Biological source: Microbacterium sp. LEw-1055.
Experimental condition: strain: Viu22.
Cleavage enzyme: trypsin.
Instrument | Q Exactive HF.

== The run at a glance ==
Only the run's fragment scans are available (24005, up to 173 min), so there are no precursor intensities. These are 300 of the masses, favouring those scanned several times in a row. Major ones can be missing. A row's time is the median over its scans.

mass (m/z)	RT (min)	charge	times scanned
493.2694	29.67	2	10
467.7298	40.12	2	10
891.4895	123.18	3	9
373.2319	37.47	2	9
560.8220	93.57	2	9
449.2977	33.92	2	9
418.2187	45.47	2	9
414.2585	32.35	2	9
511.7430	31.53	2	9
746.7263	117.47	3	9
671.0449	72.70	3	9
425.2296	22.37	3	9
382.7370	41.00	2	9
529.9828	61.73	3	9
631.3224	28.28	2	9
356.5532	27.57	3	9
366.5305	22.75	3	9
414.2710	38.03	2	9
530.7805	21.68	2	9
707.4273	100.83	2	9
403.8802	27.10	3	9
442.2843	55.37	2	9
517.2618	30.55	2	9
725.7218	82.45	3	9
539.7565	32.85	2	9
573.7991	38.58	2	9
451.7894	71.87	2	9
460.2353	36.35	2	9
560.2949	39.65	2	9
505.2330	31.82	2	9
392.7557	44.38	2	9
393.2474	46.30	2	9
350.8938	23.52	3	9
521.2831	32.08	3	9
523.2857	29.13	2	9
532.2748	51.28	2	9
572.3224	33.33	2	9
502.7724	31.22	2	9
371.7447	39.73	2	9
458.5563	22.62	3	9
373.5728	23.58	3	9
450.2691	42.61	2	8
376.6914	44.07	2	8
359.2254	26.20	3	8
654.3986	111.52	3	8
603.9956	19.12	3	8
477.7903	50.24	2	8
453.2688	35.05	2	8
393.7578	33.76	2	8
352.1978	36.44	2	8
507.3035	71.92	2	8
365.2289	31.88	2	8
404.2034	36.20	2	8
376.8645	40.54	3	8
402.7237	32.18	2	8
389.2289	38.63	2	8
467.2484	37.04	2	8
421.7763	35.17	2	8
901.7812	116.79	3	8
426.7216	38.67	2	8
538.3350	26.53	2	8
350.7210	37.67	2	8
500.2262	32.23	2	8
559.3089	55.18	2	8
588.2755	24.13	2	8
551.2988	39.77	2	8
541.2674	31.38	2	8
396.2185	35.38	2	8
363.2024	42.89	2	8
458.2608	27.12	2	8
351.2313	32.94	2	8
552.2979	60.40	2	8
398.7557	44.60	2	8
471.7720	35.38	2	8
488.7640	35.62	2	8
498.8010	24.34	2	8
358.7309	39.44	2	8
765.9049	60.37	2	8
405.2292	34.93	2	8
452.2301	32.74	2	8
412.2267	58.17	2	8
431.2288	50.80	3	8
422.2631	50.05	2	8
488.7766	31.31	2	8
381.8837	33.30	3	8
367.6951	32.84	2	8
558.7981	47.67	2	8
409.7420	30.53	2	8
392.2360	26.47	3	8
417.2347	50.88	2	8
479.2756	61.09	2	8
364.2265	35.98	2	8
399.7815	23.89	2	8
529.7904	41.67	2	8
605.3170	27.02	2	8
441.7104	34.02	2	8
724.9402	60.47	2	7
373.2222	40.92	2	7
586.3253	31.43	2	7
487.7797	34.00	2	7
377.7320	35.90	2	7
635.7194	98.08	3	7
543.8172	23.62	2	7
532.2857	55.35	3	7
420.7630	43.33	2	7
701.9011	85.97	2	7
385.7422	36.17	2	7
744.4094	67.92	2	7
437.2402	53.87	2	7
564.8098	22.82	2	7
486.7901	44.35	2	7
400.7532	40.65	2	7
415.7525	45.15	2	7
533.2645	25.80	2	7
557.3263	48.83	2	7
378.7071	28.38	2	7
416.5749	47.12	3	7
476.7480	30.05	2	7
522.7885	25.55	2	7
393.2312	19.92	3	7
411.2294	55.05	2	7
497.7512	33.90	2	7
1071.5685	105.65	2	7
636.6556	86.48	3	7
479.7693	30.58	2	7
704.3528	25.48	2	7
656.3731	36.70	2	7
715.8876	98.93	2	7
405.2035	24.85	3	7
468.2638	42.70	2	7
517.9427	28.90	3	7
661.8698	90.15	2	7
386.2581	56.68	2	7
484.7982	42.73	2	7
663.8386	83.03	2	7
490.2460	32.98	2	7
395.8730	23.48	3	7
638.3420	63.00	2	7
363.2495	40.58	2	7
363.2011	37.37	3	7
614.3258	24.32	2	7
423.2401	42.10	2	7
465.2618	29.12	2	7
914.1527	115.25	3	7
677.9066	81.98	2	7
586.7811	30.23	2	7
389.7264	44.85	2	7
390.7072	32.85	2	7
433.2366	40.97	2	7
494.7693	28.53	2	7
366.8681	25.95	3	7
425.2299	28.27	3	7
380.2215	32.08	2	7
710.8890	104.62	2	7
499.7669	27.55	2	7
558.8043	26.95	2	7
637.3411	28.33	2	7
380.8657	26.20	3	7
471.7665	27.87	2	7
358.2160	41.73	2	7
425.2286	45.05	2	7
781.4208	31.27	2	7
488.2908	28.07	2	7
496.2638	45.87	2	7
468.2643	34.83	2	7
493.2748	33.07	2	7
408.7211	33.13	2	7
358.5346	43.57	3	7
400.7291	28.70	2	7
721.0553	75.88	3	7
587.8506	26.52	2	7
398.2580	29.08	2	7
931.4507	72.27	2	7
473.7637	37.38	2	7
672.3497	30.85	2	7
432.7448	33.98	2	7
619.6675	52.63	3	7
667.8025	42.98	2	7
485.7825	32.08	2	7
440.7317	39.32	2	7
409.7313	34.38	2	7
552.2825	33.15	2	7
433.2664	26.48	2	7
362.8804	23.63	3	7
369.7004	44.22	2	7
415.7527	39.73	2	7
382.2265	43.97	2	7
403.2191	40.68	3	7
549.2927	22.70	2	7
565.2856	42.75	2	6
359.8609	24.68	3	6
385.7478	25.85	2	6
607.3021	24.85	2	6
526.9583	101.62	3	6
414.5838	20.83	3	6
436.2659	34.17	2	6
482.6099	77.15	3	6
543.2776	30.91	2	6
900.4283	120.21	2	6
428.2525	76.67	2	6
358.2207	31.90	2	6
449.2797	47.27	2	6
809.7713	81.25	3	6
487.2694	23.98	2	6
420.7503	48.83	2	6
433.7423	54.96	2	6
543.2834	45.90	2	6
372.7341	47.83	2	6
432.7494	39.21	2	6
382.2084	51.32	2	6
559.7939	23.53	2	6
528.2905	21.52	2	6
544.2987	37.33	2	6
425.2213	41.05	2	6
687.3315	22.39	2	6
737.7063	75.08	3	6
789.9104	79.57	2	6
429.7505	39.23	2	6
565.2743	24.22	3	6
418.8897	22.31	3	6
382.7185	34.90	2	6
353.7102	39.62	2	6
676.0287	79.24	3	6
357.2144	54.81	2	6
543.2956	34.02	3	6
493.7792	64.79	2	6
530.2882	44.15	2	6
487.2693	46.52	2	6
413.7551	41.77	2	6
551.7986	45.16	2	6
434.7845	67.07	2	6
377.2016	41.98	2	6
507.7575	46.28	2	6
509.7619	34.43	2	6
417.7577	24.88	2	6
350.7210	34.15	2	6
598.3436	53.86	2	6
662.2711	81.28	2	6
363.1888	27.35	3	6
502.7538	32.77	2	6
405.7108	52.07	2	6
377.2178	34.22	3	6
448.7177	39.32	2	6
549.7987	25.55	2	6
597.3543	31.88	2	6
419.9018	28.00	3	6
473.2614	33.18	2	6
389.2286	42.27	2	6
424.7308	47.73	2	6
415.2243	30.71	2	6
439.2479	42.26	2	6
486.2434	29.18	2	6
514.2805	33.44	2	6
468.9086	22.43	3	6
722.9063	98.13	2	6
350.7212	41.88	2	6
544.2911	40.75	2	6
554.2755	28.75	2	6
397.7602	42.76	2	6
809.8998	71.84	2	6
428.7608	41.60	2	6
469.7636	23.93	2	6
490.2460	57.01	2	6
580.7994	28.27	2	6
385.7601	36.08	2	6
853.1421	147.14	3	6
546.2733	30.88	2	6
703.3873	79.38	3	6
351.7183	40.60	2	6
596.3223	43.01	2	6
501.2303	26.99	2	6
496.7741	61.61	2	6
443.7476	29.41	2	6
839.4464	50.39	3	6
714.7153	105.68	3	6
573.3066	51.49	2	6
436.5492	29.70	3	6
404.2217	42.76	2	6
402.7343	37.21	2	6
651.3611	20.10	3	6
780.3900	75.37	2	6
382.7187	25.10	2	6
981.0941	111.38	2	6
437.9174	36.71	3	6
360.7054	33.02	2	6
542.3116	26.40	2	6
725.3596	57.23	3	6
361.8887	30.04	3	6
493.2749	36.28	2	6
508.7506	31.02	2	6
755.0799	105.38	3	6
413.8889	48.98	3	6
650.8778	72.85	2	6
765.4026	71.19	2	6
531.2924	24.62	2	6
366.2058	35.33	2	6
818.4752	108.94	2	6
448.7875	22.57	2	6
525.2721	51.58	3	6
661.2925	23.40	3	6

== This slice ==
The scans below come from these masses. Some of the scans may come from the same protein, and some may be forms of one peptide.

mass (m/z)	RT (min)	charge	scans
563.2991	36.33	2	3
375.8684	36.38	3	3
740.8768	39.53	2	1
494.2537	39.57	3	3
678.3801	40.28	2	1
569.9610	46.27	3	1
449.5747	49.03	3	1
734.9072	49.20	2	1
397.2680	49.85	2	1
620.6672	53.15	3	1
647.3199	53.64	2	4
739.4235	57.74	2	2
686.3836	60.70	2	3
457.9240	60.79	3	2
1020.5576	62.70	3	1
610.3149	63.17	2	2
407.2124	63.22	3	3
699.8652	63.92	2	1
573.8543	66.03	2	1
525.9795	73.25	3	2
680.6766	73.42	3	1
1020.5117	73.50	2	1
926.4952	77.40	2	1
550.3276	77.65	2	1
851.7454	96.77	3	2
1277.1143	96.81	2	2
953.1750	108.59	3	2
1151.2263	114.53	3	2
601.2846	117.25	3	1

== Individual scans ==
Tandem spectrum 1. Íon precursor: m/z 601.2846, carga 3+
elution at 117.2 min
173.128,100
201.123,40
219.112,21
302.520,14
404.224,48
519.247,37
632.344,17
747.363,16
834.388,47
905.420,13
Assigned peaks: 404.224 is y4, 519.247 is y5, 632.344 is y6, 747.363 is y7, 834.388 is y8, 905.420 is y9, 201.123 is b2, 173.128 is a2, 219.112 is AF internal
Peptide candidates:
- SLEAFAMFASDLDAASR, 0.90
From: ATP synthase subunit alpha (atpA, A0A147ESU5, Microbacterium testaceum)

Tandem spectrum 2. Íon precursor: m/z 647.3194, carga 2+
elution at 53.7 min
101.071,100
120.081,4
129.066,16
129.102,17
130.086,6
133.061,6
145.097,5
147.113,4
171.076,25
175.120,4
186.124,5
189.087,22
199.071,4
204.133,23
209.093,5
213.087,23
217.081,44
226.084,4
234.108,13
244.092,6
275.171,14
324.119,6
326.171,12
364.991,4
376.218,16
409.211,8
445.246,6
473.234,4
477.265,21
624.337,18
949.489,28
Assigned peaks: 147.113 is y1, 204.133 is y2, 275.171 is y3, 376.218 is y4, 477.265 is y5, 624.337 is y6, 949.489 is y9, 217.081 is b2, 129.102 is y1-H2O, 130.086 is y1-NH3, 186.124 is y2-H2O, 199.071 is b2-H2O, 189.087 is a2, 129.066 is AG internal, 213.087 is PD internal, 244.092 is DQ internal, 326.171 is PDL internal, 101.071 is Imm-Q, 120.081 is Imm-F
Peptide candidates:
- TDQPDLFTTAGK, 0.99
From: a variant or close relative of Acyl-CoA carboxylase subunit beta (PWF71_05670, A0AAJ5VDB9, Microbacterium maritypicum)

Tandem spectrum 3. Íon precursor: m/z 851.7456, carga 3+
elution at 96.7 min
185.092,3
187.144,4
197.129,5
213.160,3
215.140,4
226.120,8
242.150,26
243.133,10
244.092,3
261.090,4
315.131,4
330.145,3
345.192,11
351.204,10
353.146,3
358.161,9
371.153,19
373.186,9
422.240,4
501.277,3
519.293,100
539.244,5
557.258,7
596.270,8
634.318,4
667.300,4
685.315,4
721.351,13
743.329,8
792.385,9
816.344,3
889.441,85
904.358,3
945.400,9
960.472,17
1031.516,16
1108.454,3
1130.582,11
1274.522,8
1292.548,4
Assigned peaks: 351.204 is y3, 422.240 is y4, 519.293 is y5, 634.318 is y6, 721.351 is y7, 792.385 is y8, 889.441 is y9, 960.472 is y10, 1031.516 is y11, 1130.582 is y12, 242.150 is b3, 557.258 is b6, 685.315 is b8, 945.400 is b10, 1108.454 is b11, 539.244 is b6-H2O, 596.270 is b7-H2O, 667.300 is b8-H2O, 1292.548 is b13-H2O, 187.144 is TI-CO internal, 197.129 is TI-H2O internal, 213.160 is IV internal, 215.140 is TI internal, 226.120 is PAG internal, 243.133 is LE internal, 244.092 is DAG internal, 261.090 is ME internal, 315.131 is DAGA internal, 358.161 is LED internal, 371.153 is PASD internal, 373.186 is PAGF internal
Peptide candidates:
- GALEDAGAMEYTTIVAAPASDPAGFK, 0.99
From: ATP synthase subunit alpha (atpA, A0A147ESU5, Microbacterium testaceum)

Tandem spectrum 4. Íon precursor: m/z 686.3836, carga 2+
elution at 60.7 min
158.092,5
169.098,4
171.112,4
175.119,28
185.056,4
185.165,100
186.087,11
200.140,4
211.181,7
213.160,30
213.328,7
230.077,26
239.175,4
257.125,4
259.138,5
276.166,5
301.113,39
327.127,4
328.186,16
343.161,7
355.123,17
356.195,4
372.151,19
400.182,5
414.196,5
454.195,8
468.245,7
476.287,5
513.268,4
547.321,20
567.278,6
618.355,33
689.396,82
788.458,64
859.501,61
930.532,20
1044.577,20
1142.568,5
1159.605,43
Assigned peaks: 175.119 is y1, 276.166 is y2, 476.287 is y4, 547.321 is y5, 618.355 is y6, 689.396 is y7, 788.458 is y8, 859.501 is y9, 930.532 is y10, 1044.577 is y11, 1159.605 is y12, 213.160 is b2, 328.186 is b3, 513.268 is b5, 158.092 is y1-NH3, 259.138 is y2-NH3, 1142.568 is y12-NH3, 567.278 is b6-NH3, 185.165 is a2, 171.112 is AV internal, 186.087 is NA internal, 230.077 is DN internal, 257.125 is NAA internal, 301.113 is DNA internal, 343.161 is IDN internal, 356.195 is NAAV internal, 372.151 is DNAA internal, 414.196 is IDNA internal
Peptide candidates:
- VIDNAAVAAASLTR, 0.99

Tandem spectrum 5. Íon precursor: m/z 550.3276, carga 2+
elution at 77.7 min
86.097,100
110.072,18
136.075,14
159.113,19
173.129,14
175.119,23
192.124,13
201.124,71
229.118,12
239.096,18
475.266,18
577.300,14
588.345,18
Assigned peaks: 175.119 is y1, 475.266 is y5, 588.345 is y6, 229.118 is b2, 201.124 is a2, 86.097 is Imm-L/I
Peptide candidates:
- EVLGLLAAASR, 0.90

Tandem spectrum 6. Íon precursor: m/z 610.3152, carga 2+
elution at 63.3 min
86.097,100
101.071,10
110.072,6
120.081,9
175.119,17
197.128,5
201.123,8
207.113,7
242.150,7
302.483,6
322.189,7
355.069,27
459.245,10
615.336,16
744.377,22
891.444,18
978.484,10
Assigned peaks: 175.119 is y1, 322.189 is y2, 459.245 is y3, 615.336 is y5, 744.377 is y6, 891.444 is y7, 978.484 is y8, 242.150 is b3, 101.071 is a2, 201.123 is LS internal, 86.097 is Imm-L/I, 110.072 is Imm-H, 120.081 is Imm-F
Peptide candidates:
- GALSFEGVHFR, 0.99

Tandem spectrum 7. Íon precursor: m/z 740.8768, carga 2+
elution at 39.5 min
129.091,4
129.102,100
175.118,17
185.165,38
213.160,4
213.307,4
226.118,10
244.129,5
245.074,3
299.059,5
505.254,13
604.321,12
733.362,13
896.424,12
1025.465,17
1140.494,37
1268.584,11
Assigned peaks: 175.118 is y1, 505.254 is y4, 604.321 is y5, 733.362 is y6, 896.424 is y7, 1025.465 is y8, 1140.494 is y9, 1268.584 is y10, 213.160 is b2, 185.165 is a2, 244.129 is KD internal, 245.074 is DE internal
Peptide candidates:
- LVKDEYEVAQMR, 0.99

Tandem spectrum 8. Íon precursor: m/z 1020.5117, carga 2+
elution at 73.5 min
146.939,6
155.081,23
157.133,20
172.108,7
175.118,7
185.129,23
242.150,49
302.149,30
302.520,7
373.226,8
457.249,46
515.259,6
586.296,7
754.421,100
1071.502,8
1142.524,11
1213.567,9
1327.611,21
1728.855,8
Assigned peaks: 175.118 is y1, 457.249 is y4, 754.421 is y7, 1071.502 is y10, 1142.524 is y11, 1213.567 is y12, 1327.611 is y13, 185.129 is b2, 242.150 is b3, 157.133 is a2, 155.081 is PG internal, 302.149 is PGF internal, 515.259 is PGFVN internal, 586.296 is PGFVNA internal
Peptide candidates:
- ALGAPGFVNAADSDPSLPANR, 0.90

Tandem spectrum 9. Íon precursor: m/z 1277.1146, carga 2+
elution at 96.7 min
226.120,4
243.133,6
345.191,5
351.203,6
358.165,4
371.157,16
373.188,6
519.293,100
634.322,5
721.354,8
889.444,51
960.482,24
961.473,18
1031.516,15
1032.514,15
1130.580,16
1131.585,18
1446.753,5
The same neutral mass as scan 3, in a different charge state and at about the same time. The peaks in common include that scan's y3, y5, y6, y7, y9, y10, y11 and y12.
Assigned peaks: 351.203 is y3, 519.293 is y5, 634.322 is y6, 721.354 is y7, 889.444 is y9, 960.482 is y10, 1031.516 is y11, 1130.580 is y12, 961.473 is y19-H2O^2+, 226.120 is PAG internal, 243.133 is LE internal, 371.157 is PASD internal, 373.188 is PAGF internal, 1032.514 is y11 iso1, 1131.585 is y12 iso1
Peptide candidates:
- GALEDAGAMEYTTIVAAPASDPAGFK, 0.90
From: ATP synthase subunit alpha (atpA, A0A147ESU5, Microbacterium testaceum)

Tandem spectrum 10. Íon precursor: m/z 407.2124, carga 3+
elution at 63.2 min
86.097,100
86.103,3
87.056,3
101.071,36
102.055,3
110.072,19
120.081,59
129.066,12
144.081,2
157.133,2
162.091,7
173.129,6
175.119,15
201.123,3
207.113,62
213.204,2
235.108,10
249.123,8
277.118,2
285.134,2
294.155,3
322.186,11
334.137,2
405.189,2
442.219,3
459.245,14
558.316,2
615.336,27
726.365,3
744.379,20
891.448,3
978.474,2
Same neutral mass as scan 6, in a different charge state and at about the same time. The peaks in common include that scan's y1, y2, y3, y5, y6, y7 and y8.
Assigned peaks: 175.119 is y1, 322.186 is y2, 459.245 is y3, 558.316 is y4, 615.336 is y5, 744.379 is y6, 891.448 is y7, 978.474 is y8, 129.066 is b2, 442.219 is y3-NH3, 726.365 is y6-H2O, 101.071 is a2, 173.129 is LS-CO internal, 201.123 is LS internal, 207.113 is SF-CO internal, 235.108 is SF internal, 249.123 is FE-CO internal, 277.118 is FE internal, 285.134 is HF internal, 294.155 is GVH internal, 334.137 is FEG internal, 86.097 is Imm-L/I, 102.055 is Imm-E, 110.072 is Imm-H, 120.081 is Imm-F
Peptide candidates:
- GALSFEGVHFR, 0.99

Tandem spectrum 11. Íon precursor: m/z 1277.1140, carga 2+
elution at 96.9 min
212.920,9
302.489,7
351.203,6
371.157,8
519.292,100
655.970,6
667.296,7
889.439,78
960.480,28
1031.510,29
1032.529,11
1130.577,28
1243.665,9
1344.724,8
Same precursor as scan 9 and at about the same time. Recurring here: that scan's y3, y5, y9, y10, y11 and y12.
Assigned peaks: 351.203 is y3, 519.292 is y5, 889.439 is y9, 960.480 is y10, 1031.510 is y11, 1130.577 is y12, 1243.665 is y13, 1344.724 is y14, 667.296 is b8-H2O, 371.157 is PASD internal
Peptide candidates:
- GALEDAGAMEYTTIVAAPASDPAGFK, 0.90
From: ATP synthase subunit alpha (atpA, A0A147ESU5, Microbacterium testaceum)

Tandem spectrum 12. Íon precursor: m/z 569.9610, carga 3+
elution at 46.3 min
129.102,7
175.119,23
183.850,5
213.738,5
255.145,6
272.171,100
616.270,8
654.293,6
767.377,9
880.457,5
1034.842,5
Assigned peaks: 175.119 is y1, 272.171 is y2, 616.270 is y5, 654.293 is b7, 767.377 is b8, 880.457 is b9, 255.145 is y2-NH3
Peptide candidates:
- AGTASHEILVIDNDPR, 0.90

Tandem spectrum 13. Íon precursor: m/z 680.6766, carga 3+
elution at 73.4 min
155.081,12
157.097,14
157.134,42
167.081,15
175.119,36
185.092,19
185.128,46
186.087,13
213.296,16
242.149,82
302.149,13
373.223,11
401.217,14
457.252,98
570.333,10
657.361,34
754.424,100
Same neutral mass as scan 8, in a different charge state and at about the same time. The peaks in common include that scan's b2, b3, y1, y4 and y7.
Assigned peaks: 175.119 is y1, 457.252 is y4, 570.333 is y5, 657.361 is y6, 754.424 is y7, 185.128 is b2, 242.149 is b3, 157.134 is a2, 155.081 is PG internal, 157.097 is PS-CO internal, 167.081 is PS-H2O internal, 185.092 is PS internal, 186.087 is NA internal, 302.149 is PGF internal, 401.217 is PGFV internal
Peptide candidates:
- ALGAPGFVNAADSDPSLPANR, 0.90

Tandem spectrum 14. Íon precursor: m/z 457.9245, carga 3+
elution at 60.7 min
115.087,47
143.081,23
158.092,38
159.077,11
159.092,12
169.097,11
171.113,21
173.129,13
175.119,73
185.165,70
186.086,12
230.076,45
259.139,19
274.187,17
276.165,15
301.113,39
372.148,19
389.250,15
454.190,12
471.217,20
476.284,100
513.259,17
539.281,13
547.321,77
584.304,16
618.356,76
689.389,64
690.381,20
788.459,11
The same neutral mass as scan 4, at another charge and at about the same time. The peaks in common include scan 4's b5, y1, y2, y4, y5, y6, y7 and y8.
Assigned peaks: 175.119 is y1, 276.165 is y2, 389.250 is y3, 476.284 is y4, 547.321 is y5, 618.356 is y6, 689.389 is y7, 788.459 is y8, 513.259 is b5, 584.304 is b6, 158.092 is y1-NH3, 259.139 is y2-NH3, 185.165 is a2, 115.087 is AA-CO internal, 143.081 is AA internal, 159.077 is AS internal, 171.113 is AV internal, 186.086 is NA internal, 230.076 is DN internal, 301.113 is DNA internal, 372.148 is DNAA internal
Peptide candidates:
- VIDNAAVAAASLTR, 0.99

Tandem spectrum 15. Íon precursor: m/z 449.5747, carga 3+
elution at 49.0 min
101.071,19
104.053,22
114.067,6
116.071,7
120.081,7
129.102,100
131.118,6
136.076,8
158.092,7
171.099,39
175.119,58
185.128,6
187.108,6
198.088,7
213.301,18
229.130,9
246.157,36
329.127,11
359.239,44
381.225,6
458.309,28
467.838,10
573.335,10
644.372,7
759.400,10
Assigned peaks: 175.119 is y1, 246.157 is y2, 359.239 is y3, 458.309 is y4, 573.335 is y5, 644.372 is y6, 759.400 is y7, 158.092 is y1-NH3, 229.130 is y2-NH3, 198.088 is b2-H2O, 329.127 is b3-H2O, 101.071 is a1, 185.128 is LA internal, 104.053 is Imm-M
Peptide candidates:
- QSMLKDADVLAR, 0.99

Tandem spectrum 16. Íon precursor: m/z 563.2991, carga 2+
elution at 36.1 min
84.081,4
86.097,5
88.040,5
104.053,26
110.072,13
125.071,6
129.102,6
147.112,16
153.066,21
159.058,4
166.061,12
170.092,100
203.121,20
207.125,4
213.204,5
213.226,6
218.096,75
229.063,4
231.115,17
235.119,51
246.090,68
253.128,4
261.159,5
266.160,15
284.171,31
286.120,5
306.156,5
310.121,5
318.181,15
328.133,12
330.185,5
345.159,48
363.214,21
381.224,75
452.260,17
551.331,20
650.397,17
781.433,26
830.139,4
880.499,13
Assigned peaks: 147.112 is y1, 284.171 is y2, 381.224 is y3, 452.260 is y4, 551.331 is y5, 650.397 is y6, 781.433 is y7, 880.499 is y8, 246.090 is b2, 345.159 is b3, 129.102 is y1-H2O, 266.160 is y2-H2O, 363.214 is y3-H2O, 229.063 is b2-NH3, 328.133 is b3-NH3, 218.096 is a2, 203.121 is MV-CO internal, 207.125 is PH-CO internal, 231.115 is MV internal, 235.119 is PH internal, 306.156 is APH internal, 330.185 is VMV internal, 84.081 is Imm-K-NH3, 104.053 is Imm-M, 110.072 is Imm-H
Peptide candidates:
- NMVMVVAPHK, 0.99
From: Translation initiation factor IF-3 (infC, A0A4Y3QKJ4, Microbacterium testaceum)

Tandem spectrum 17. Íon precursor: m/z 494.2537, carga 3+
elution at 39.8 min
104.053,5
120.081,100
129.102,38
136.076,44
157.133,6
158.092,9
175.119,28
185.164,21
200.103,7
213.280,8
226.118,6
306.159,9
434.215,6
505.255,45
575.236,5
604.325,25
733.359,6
The same neutral mass as scan 7, at another charge and at about the same time. The peaks in common include that scan's y1, y4, y5 and y6.
Assigned peaks: 175.119 is y1, 306.159 is y2, 434.215 is y3, 505.255 is y4, 604.325 is y5, 733.359 is y6, 158.092 is y1-NH3, 185.164 is a2, 200.103 is AQ internal, 104.053 is Imm-M, 136.076 is Imm-Y
Peptide candidates:
- LVKDEYEVAQMR, 0.99

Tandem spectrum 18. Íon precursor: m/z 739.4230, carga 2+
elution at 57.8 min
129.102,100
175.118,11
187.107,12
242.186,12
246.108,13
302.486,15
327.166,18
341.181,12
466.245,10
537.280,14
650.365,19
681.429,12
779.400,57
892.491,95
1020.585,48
Assigned peaks: 175.118 is y1, 466.245 is y3, 537.280 is y4, 650.365 is y5, 779.400 is y6, 892.491 is y7, 1020.585 is y8, 187.107 is b2, 327.166 is b4-H2O, 681.429 is b7-H2O, 242.186 is LK internal, 246.108 is SGT internal
Peptide candidates:
- VSGTLKLELAQYR, 0.99
From: ATP synthase subunit alpha (atpA, A0A147ESU5, Microbacterium testaceum)

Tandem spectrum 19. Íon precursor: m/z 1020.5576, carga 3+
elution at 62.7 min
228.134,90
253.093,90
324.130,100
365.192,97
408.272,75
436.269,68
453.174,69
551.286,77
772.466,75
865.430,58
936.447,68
Assigned peaks: 772.466 is y7, 436.269 is b4, 551.286 is b5, 865.430 is b8, 936.447 is b9, 408.272 is a4, 228.134 is GIG internal, 324.130 is AHD internal, 453.174 is AHDE internal
Peptide candidates:
- VKAHDEANAAGIGDLVLINETRPLSATKR, 0.60

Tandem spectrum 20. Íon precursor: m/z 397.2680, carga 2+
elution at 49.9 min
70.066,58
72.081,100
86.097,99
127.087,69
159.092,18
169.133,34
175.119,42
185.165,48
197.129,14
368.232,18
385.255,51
Assigned peaks: -
Peptide candidates: no peptide assigned

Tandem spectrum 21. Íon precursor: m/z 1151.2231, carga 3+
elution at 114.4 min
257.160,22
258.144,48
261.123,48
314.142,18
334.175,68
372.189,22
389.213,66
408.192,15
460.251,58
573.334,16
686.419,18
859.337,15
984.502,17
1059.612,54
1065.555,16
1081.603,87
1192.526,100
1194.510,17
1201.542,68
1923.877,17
Assigned peaks: -
Peptide candidates: not identified

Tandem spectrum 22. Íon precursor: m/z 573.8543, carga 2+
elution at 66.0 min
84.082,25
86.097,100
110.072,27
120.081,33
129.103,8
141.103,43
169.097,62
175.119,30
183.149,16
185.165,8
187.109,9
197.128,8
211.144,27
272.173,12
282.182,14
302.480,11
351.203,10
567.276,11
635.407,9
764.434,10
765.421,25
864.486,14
Assigned peaks: 175.119 is y1, 272.173 is y2, 635.407 is y5, 764.434 is y6, 86.097 is Imm-L/I, 110.072 is Imm-H
Peptide candidates:
- LGVIEHLLPR, 0.90
From: Phosphoglycerate kinase (pgk, A0A2T7WLM4, Microbacterium testaceum)
Likely interfering peptide: APLVVVSEGFK [z=2] - 169.097 is b2, 282.182 is b3, 351.203 is y3, 567.276 is y5, 864.486 is y8

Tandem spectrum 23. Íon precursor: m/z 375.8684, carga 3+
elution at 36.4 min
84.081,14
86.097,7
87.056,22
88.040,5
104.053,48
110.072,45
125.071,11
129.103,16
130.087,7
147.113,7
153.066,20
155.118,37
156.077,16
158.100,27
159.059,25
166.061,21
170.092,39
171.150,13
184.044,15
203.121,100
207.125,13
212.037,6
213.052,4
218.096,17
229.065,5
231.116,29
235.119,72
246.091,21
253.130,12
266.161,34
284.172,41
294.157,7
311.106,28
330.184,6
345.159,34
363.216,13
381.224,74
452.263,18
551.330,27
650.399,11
Same neutral mass as scan 16, at another charge and at about the same time. Recurring here: that scan's b2, b3, y1, y2, y3, y4, y5 and y6.
Assigned peaks: 147.113 is y1, 284.172 is y2, 381.224 is y3, 452.263 is y4, 551.330 is y5, 650.399 is y6, 246.091 is b2, 345.159 is b3, 129.103 is y1-H2O, 130.087 is y1-NH3, 266.161 is y2-H2O, 363.216 is y3-H2O, 229.065 is b2-NH3, 87.056 is a1, 218.096 is a2, 330.184 is VMV internal, 84.081 is Imm-K-NH3, 104.053 is Imm-M, 110.072 is Imm-H
Peptide candidates:
- NMVMVVAPHK, 0.99
From: Translation initiation factor IF-3 (infC, A0A4Y3QKJ4, Microbacterium testaceum)

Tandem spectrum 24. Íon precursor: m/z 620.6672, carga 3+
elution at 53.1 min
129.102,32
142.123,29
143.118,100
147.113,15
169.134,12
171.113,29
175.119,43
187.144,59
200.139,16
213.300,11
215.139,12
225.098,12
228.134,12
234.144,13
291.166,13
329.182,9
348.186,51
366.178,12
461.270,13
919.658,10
Assigned peaks: 147.113 is y1, 234.144 is y2, 291.166 is y3, 348.186 is y4, 461.270 is y5, 215.139 is b2, 129.102 is y1-H2O, 187.144 is a2, 228.134 is LGG internal
Peptide candidates:
- LTENPERPYTVVLGGSK, 0.90
From: Phosphoglycerate kinase (pgk, A0A2T7WLM4, Microbacterium testaceum)

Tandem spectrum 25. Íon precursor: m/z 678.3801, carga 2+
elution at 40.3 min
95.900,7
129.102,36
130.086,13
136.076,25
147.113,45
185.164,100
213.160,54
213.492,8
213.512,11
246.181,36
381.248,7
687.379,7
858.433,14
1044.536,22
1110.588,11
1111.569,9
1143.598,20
Assigned peaks: 147.113 is y1, 246.181 is y2, 858.433 is y7, 1044.536 is y9, 1143.598 is y10, 213.160 is b2, 1110.588 is b10, 129.102 is y1-H2O, 130.086 is y1-NH3, 381.248 is b4-H2O, 185.164 is a2
Peptide candidates:
- VIVSVPREDDVK, 0.90

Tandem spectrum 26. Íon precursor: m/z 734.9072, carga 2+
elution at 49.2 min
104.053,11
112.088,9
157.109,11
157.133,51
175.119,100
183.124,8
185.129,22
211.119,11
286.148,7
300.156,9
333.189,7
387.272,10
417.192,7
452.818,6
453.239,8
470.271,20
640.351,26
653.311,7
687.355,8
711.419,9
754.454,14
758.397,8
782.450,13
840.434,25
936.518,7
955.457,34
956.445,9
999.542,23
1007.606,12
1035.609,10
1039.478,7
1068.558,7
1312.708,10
Assigned peaks: 175.119 is y1, 687.355 is y6, 758.397 is y7, 999.542 is y9, 1312.708 is y12, 470.271 is b4, 711.419 is b6, 782.450 is b7, 936.518 is b9, 1035.609 is b10, 157.109 is y1-H2O, 286.148 is y2-NH3, 417.192 is y3-NH3, 211.119 is b2-NH3, 453.239 is b4-NH3, 754.454 is a7, 1007.606 is a10, 157.133 is AL-CO internal, 185.129 is AL internal, 104.053 is Imm-M, 112.088 is Imm-R-NH3
Peptide candidates:
- RALELQAPGVMQR, 0.99
From: ATP synthase subunit alpha (atpA, A0A147ESU5, Microbacterium testaceum)

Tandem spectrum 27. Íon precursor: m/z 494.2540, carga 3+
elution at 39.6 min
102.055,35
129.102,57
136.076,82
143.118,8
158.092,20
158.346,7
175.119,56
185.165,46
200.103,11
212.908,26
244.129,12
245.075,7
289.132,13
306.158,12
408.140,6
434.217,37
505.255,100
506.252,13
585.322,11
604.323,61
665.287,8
The same precursor as scan 17 and at about the same time. Recurring here: that scan's y1, y2, y3, y4 and y5.
Assigned peaks: 175.119 is y1, 306.158 is y2, 434.217 is y3, 505.255 is y4, 604.323 is y5, 585.322 is b5, 158.092 is y1-NH3, 289.132 is y2-NH3, 185.165 is a2, 200.103 is AQ internal, 244.129 is KD internal, 245.075 is DE internal, 408.140 is DEY internal, 102.055 is Imm-E, 136.076 is Imm-Y
Peptide candidates:
- LVKDEYEVAQMR, 0.99

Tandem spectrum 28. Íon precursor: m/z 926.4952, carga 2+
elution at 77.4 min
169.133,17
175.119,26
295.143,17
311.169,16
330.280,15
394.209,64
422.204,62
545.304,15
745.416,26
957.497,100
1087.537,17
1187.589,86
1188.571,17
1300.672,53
Assigned peaks: 175.119 is y1, 545.304 is y5, 745.416 is y7, 957.497 is y9, 1187.589 is y11, 1300.672 is y12, 422.204 is b5-NH3, 311.169 is GGPV internal
Peptide candidates:
- QGGPVLLTEPDSLPSSVR, 0.90

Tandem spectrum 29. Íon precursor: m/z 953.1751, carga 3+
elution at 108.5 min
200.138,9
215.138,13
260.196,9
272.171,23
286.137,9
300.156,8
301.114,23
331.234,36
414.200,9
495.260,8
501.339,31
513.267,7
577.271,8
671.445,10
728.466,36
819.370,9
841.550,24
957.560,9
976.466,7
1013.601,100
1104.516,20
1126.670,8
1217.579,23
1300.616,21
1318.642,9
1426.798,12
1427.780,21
Assigned peaks: 260.196 is y2, 331.234 is y3, 501.339 is y5, 671.445 is y7, 728.466 is y8, 841.550 is y9, 1013.601 is y11, 1126.670 is y12, 1426.798 is y15, 286.137 is b3, 976.466 is b9, 1104.516 is b11, 1217.579 is b12, 1318.642 is b13, 1300.616 is b13-H2O, 215.138 is LT internal, 300.156 is IGE internal, 301.114 is GEN internal, 414.200 is IGEN internal, 577.271 is PENHV internal
Peptide candidates:
- GLDPENHVNGALTIGENIGDLGGLGIALK, 0.99

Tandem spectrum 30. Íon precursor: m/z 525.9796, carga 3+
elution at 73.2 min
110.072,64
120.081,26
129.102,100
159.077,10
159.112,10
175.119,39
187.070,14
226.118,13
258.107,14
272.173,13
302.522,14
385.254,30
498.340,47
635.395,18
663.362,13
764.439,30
Relative to scan 22, the neutral mass is about 429.22 Da heavier. Recurring here: scan 22's y1, y2, y5 and y6.
Assigned peaks: 175.119 is y1, 272.173 is y2, 385.254 is y3, 498.340 is y4, 635.395 is y5, 764.439 is y6, 159.112 is a2, 110.072 is Imm-H
Peptide candidates:
- VSDKLGVIEHLLPR, 0.90
From: Phosphoglycerate kinase (pgk, A0A2T7WLM4, Microbacterium testaceum)

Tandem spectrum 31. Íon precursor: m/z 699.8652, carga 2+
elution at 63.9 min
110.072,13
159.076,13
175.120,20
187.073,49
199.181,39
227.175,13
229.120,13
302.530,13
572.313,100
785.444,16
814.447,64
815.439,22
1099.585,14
Assigned peaks: 175.120 is y1, 572.313 is y5, 814.447 is y7, 1099.585 is y10, 187.073 is b2, 159.076 is a2, 199.181 is II-CO internal, 227.175 is II internal, 229.120 is LD internal
Peptide candidates:
- GELDGIIEPAQTR, 0.90
From: a variant or close relative of Acyl-CoA carboxylase subunit beta (PWF71_05670, A0AAJ5VDB9, Microbacterium maritypicum)

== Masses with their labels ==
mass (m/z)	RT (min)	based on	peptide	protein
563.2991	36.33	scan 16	NMVMVVAPHK	infC
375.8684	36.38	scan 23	NMVMVVAPHK	infC
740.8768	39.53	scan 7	LVKDEYEVAQMR	-
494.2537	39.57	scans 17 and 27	LVKDEYEVAQMR	-
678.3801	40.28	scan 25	VIVSVPREDDVK	-
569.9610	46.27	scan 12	AGTASHEILVIDNDPR	-
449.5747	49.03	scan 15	QSMLKDADVLAR	-
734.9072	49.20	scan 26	RALELQAPGVMQR	atpA
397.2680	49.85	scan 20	unassigned	-
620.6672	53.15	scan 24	LTENPERPYTVVLGGSK	pgk
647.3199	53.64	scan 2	TDQPDLFTTAGK	a variant or close relative of Acyl-CoA carboxylase subunit beta (A0AAJ5VDB9)
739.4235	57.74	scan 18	VSGTLKLELAQYR	atpA
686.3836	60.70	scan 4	VIDNAAVAAASLTR	-
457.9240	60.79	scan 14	VIDNAAVAAASLTR	-
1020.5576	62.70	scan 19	VKAHDEANAAGIGDLVLINETRPLSATKR (uncertain)	-
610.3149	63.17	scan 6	GALSFEGVHFR	-
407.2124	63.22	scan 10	GALSFEGVHFR	-
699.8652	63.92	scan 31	GELDGIIEPAQTR	a variant or close relative of Acyl-CoA carboxylase subunit beta (A0AAJ5VDB9)
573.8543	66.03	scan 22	LGVIEHLLPR	pgk
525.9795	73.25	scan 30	VSDKLGVIEHLLPR	pgk
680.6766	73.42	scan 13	ALGAPGFVNAADSDPSLPANR	-
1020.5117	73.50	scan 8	ALGAPGFVNAADSDPSLPANR	-
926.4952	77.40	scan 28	QGGPVLLTEPDSLPSSVR	-
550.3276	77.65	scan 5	EVLGLLAAASR	-
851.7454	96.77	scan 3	GALEDAGAMEYTTIVAAPASDPAGFK	atpA
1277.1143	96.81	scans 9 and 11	GALEDAGAMEYTTIVAAPASDPAGFK	atpA
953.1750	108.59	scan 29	GLDPENHVNGALTIGENIGDLGGLGIALK	-
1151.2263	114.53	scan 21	unassigned	-
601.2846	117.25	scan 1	SLEAFAMFASDLDAASR	atpA

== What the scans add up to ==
- Scans 1, 3, 9, 11, 18 and 26: 4 peptides of ATP synthase subunit alpha (atpA, A0A147ESU5, Microbacterium testaceum). These scans cover residues 131-143, 222-247 and 390-419 of its 543 residues.
- Scans 2 and 31: 2 peptides of Acyl-CoA carboxylase subunit beta (PWF71_05670, A0AAJ5VDB9, Microbacterium maritypicum) or of its close relatives.
- Scans 22, 24 and 30: 3 peptides of Phosphoglycerate kinase (pgk, A0A2T7WLM4, Microbacterium testaceum). These scans cover residues 186-216 of its 404 residues.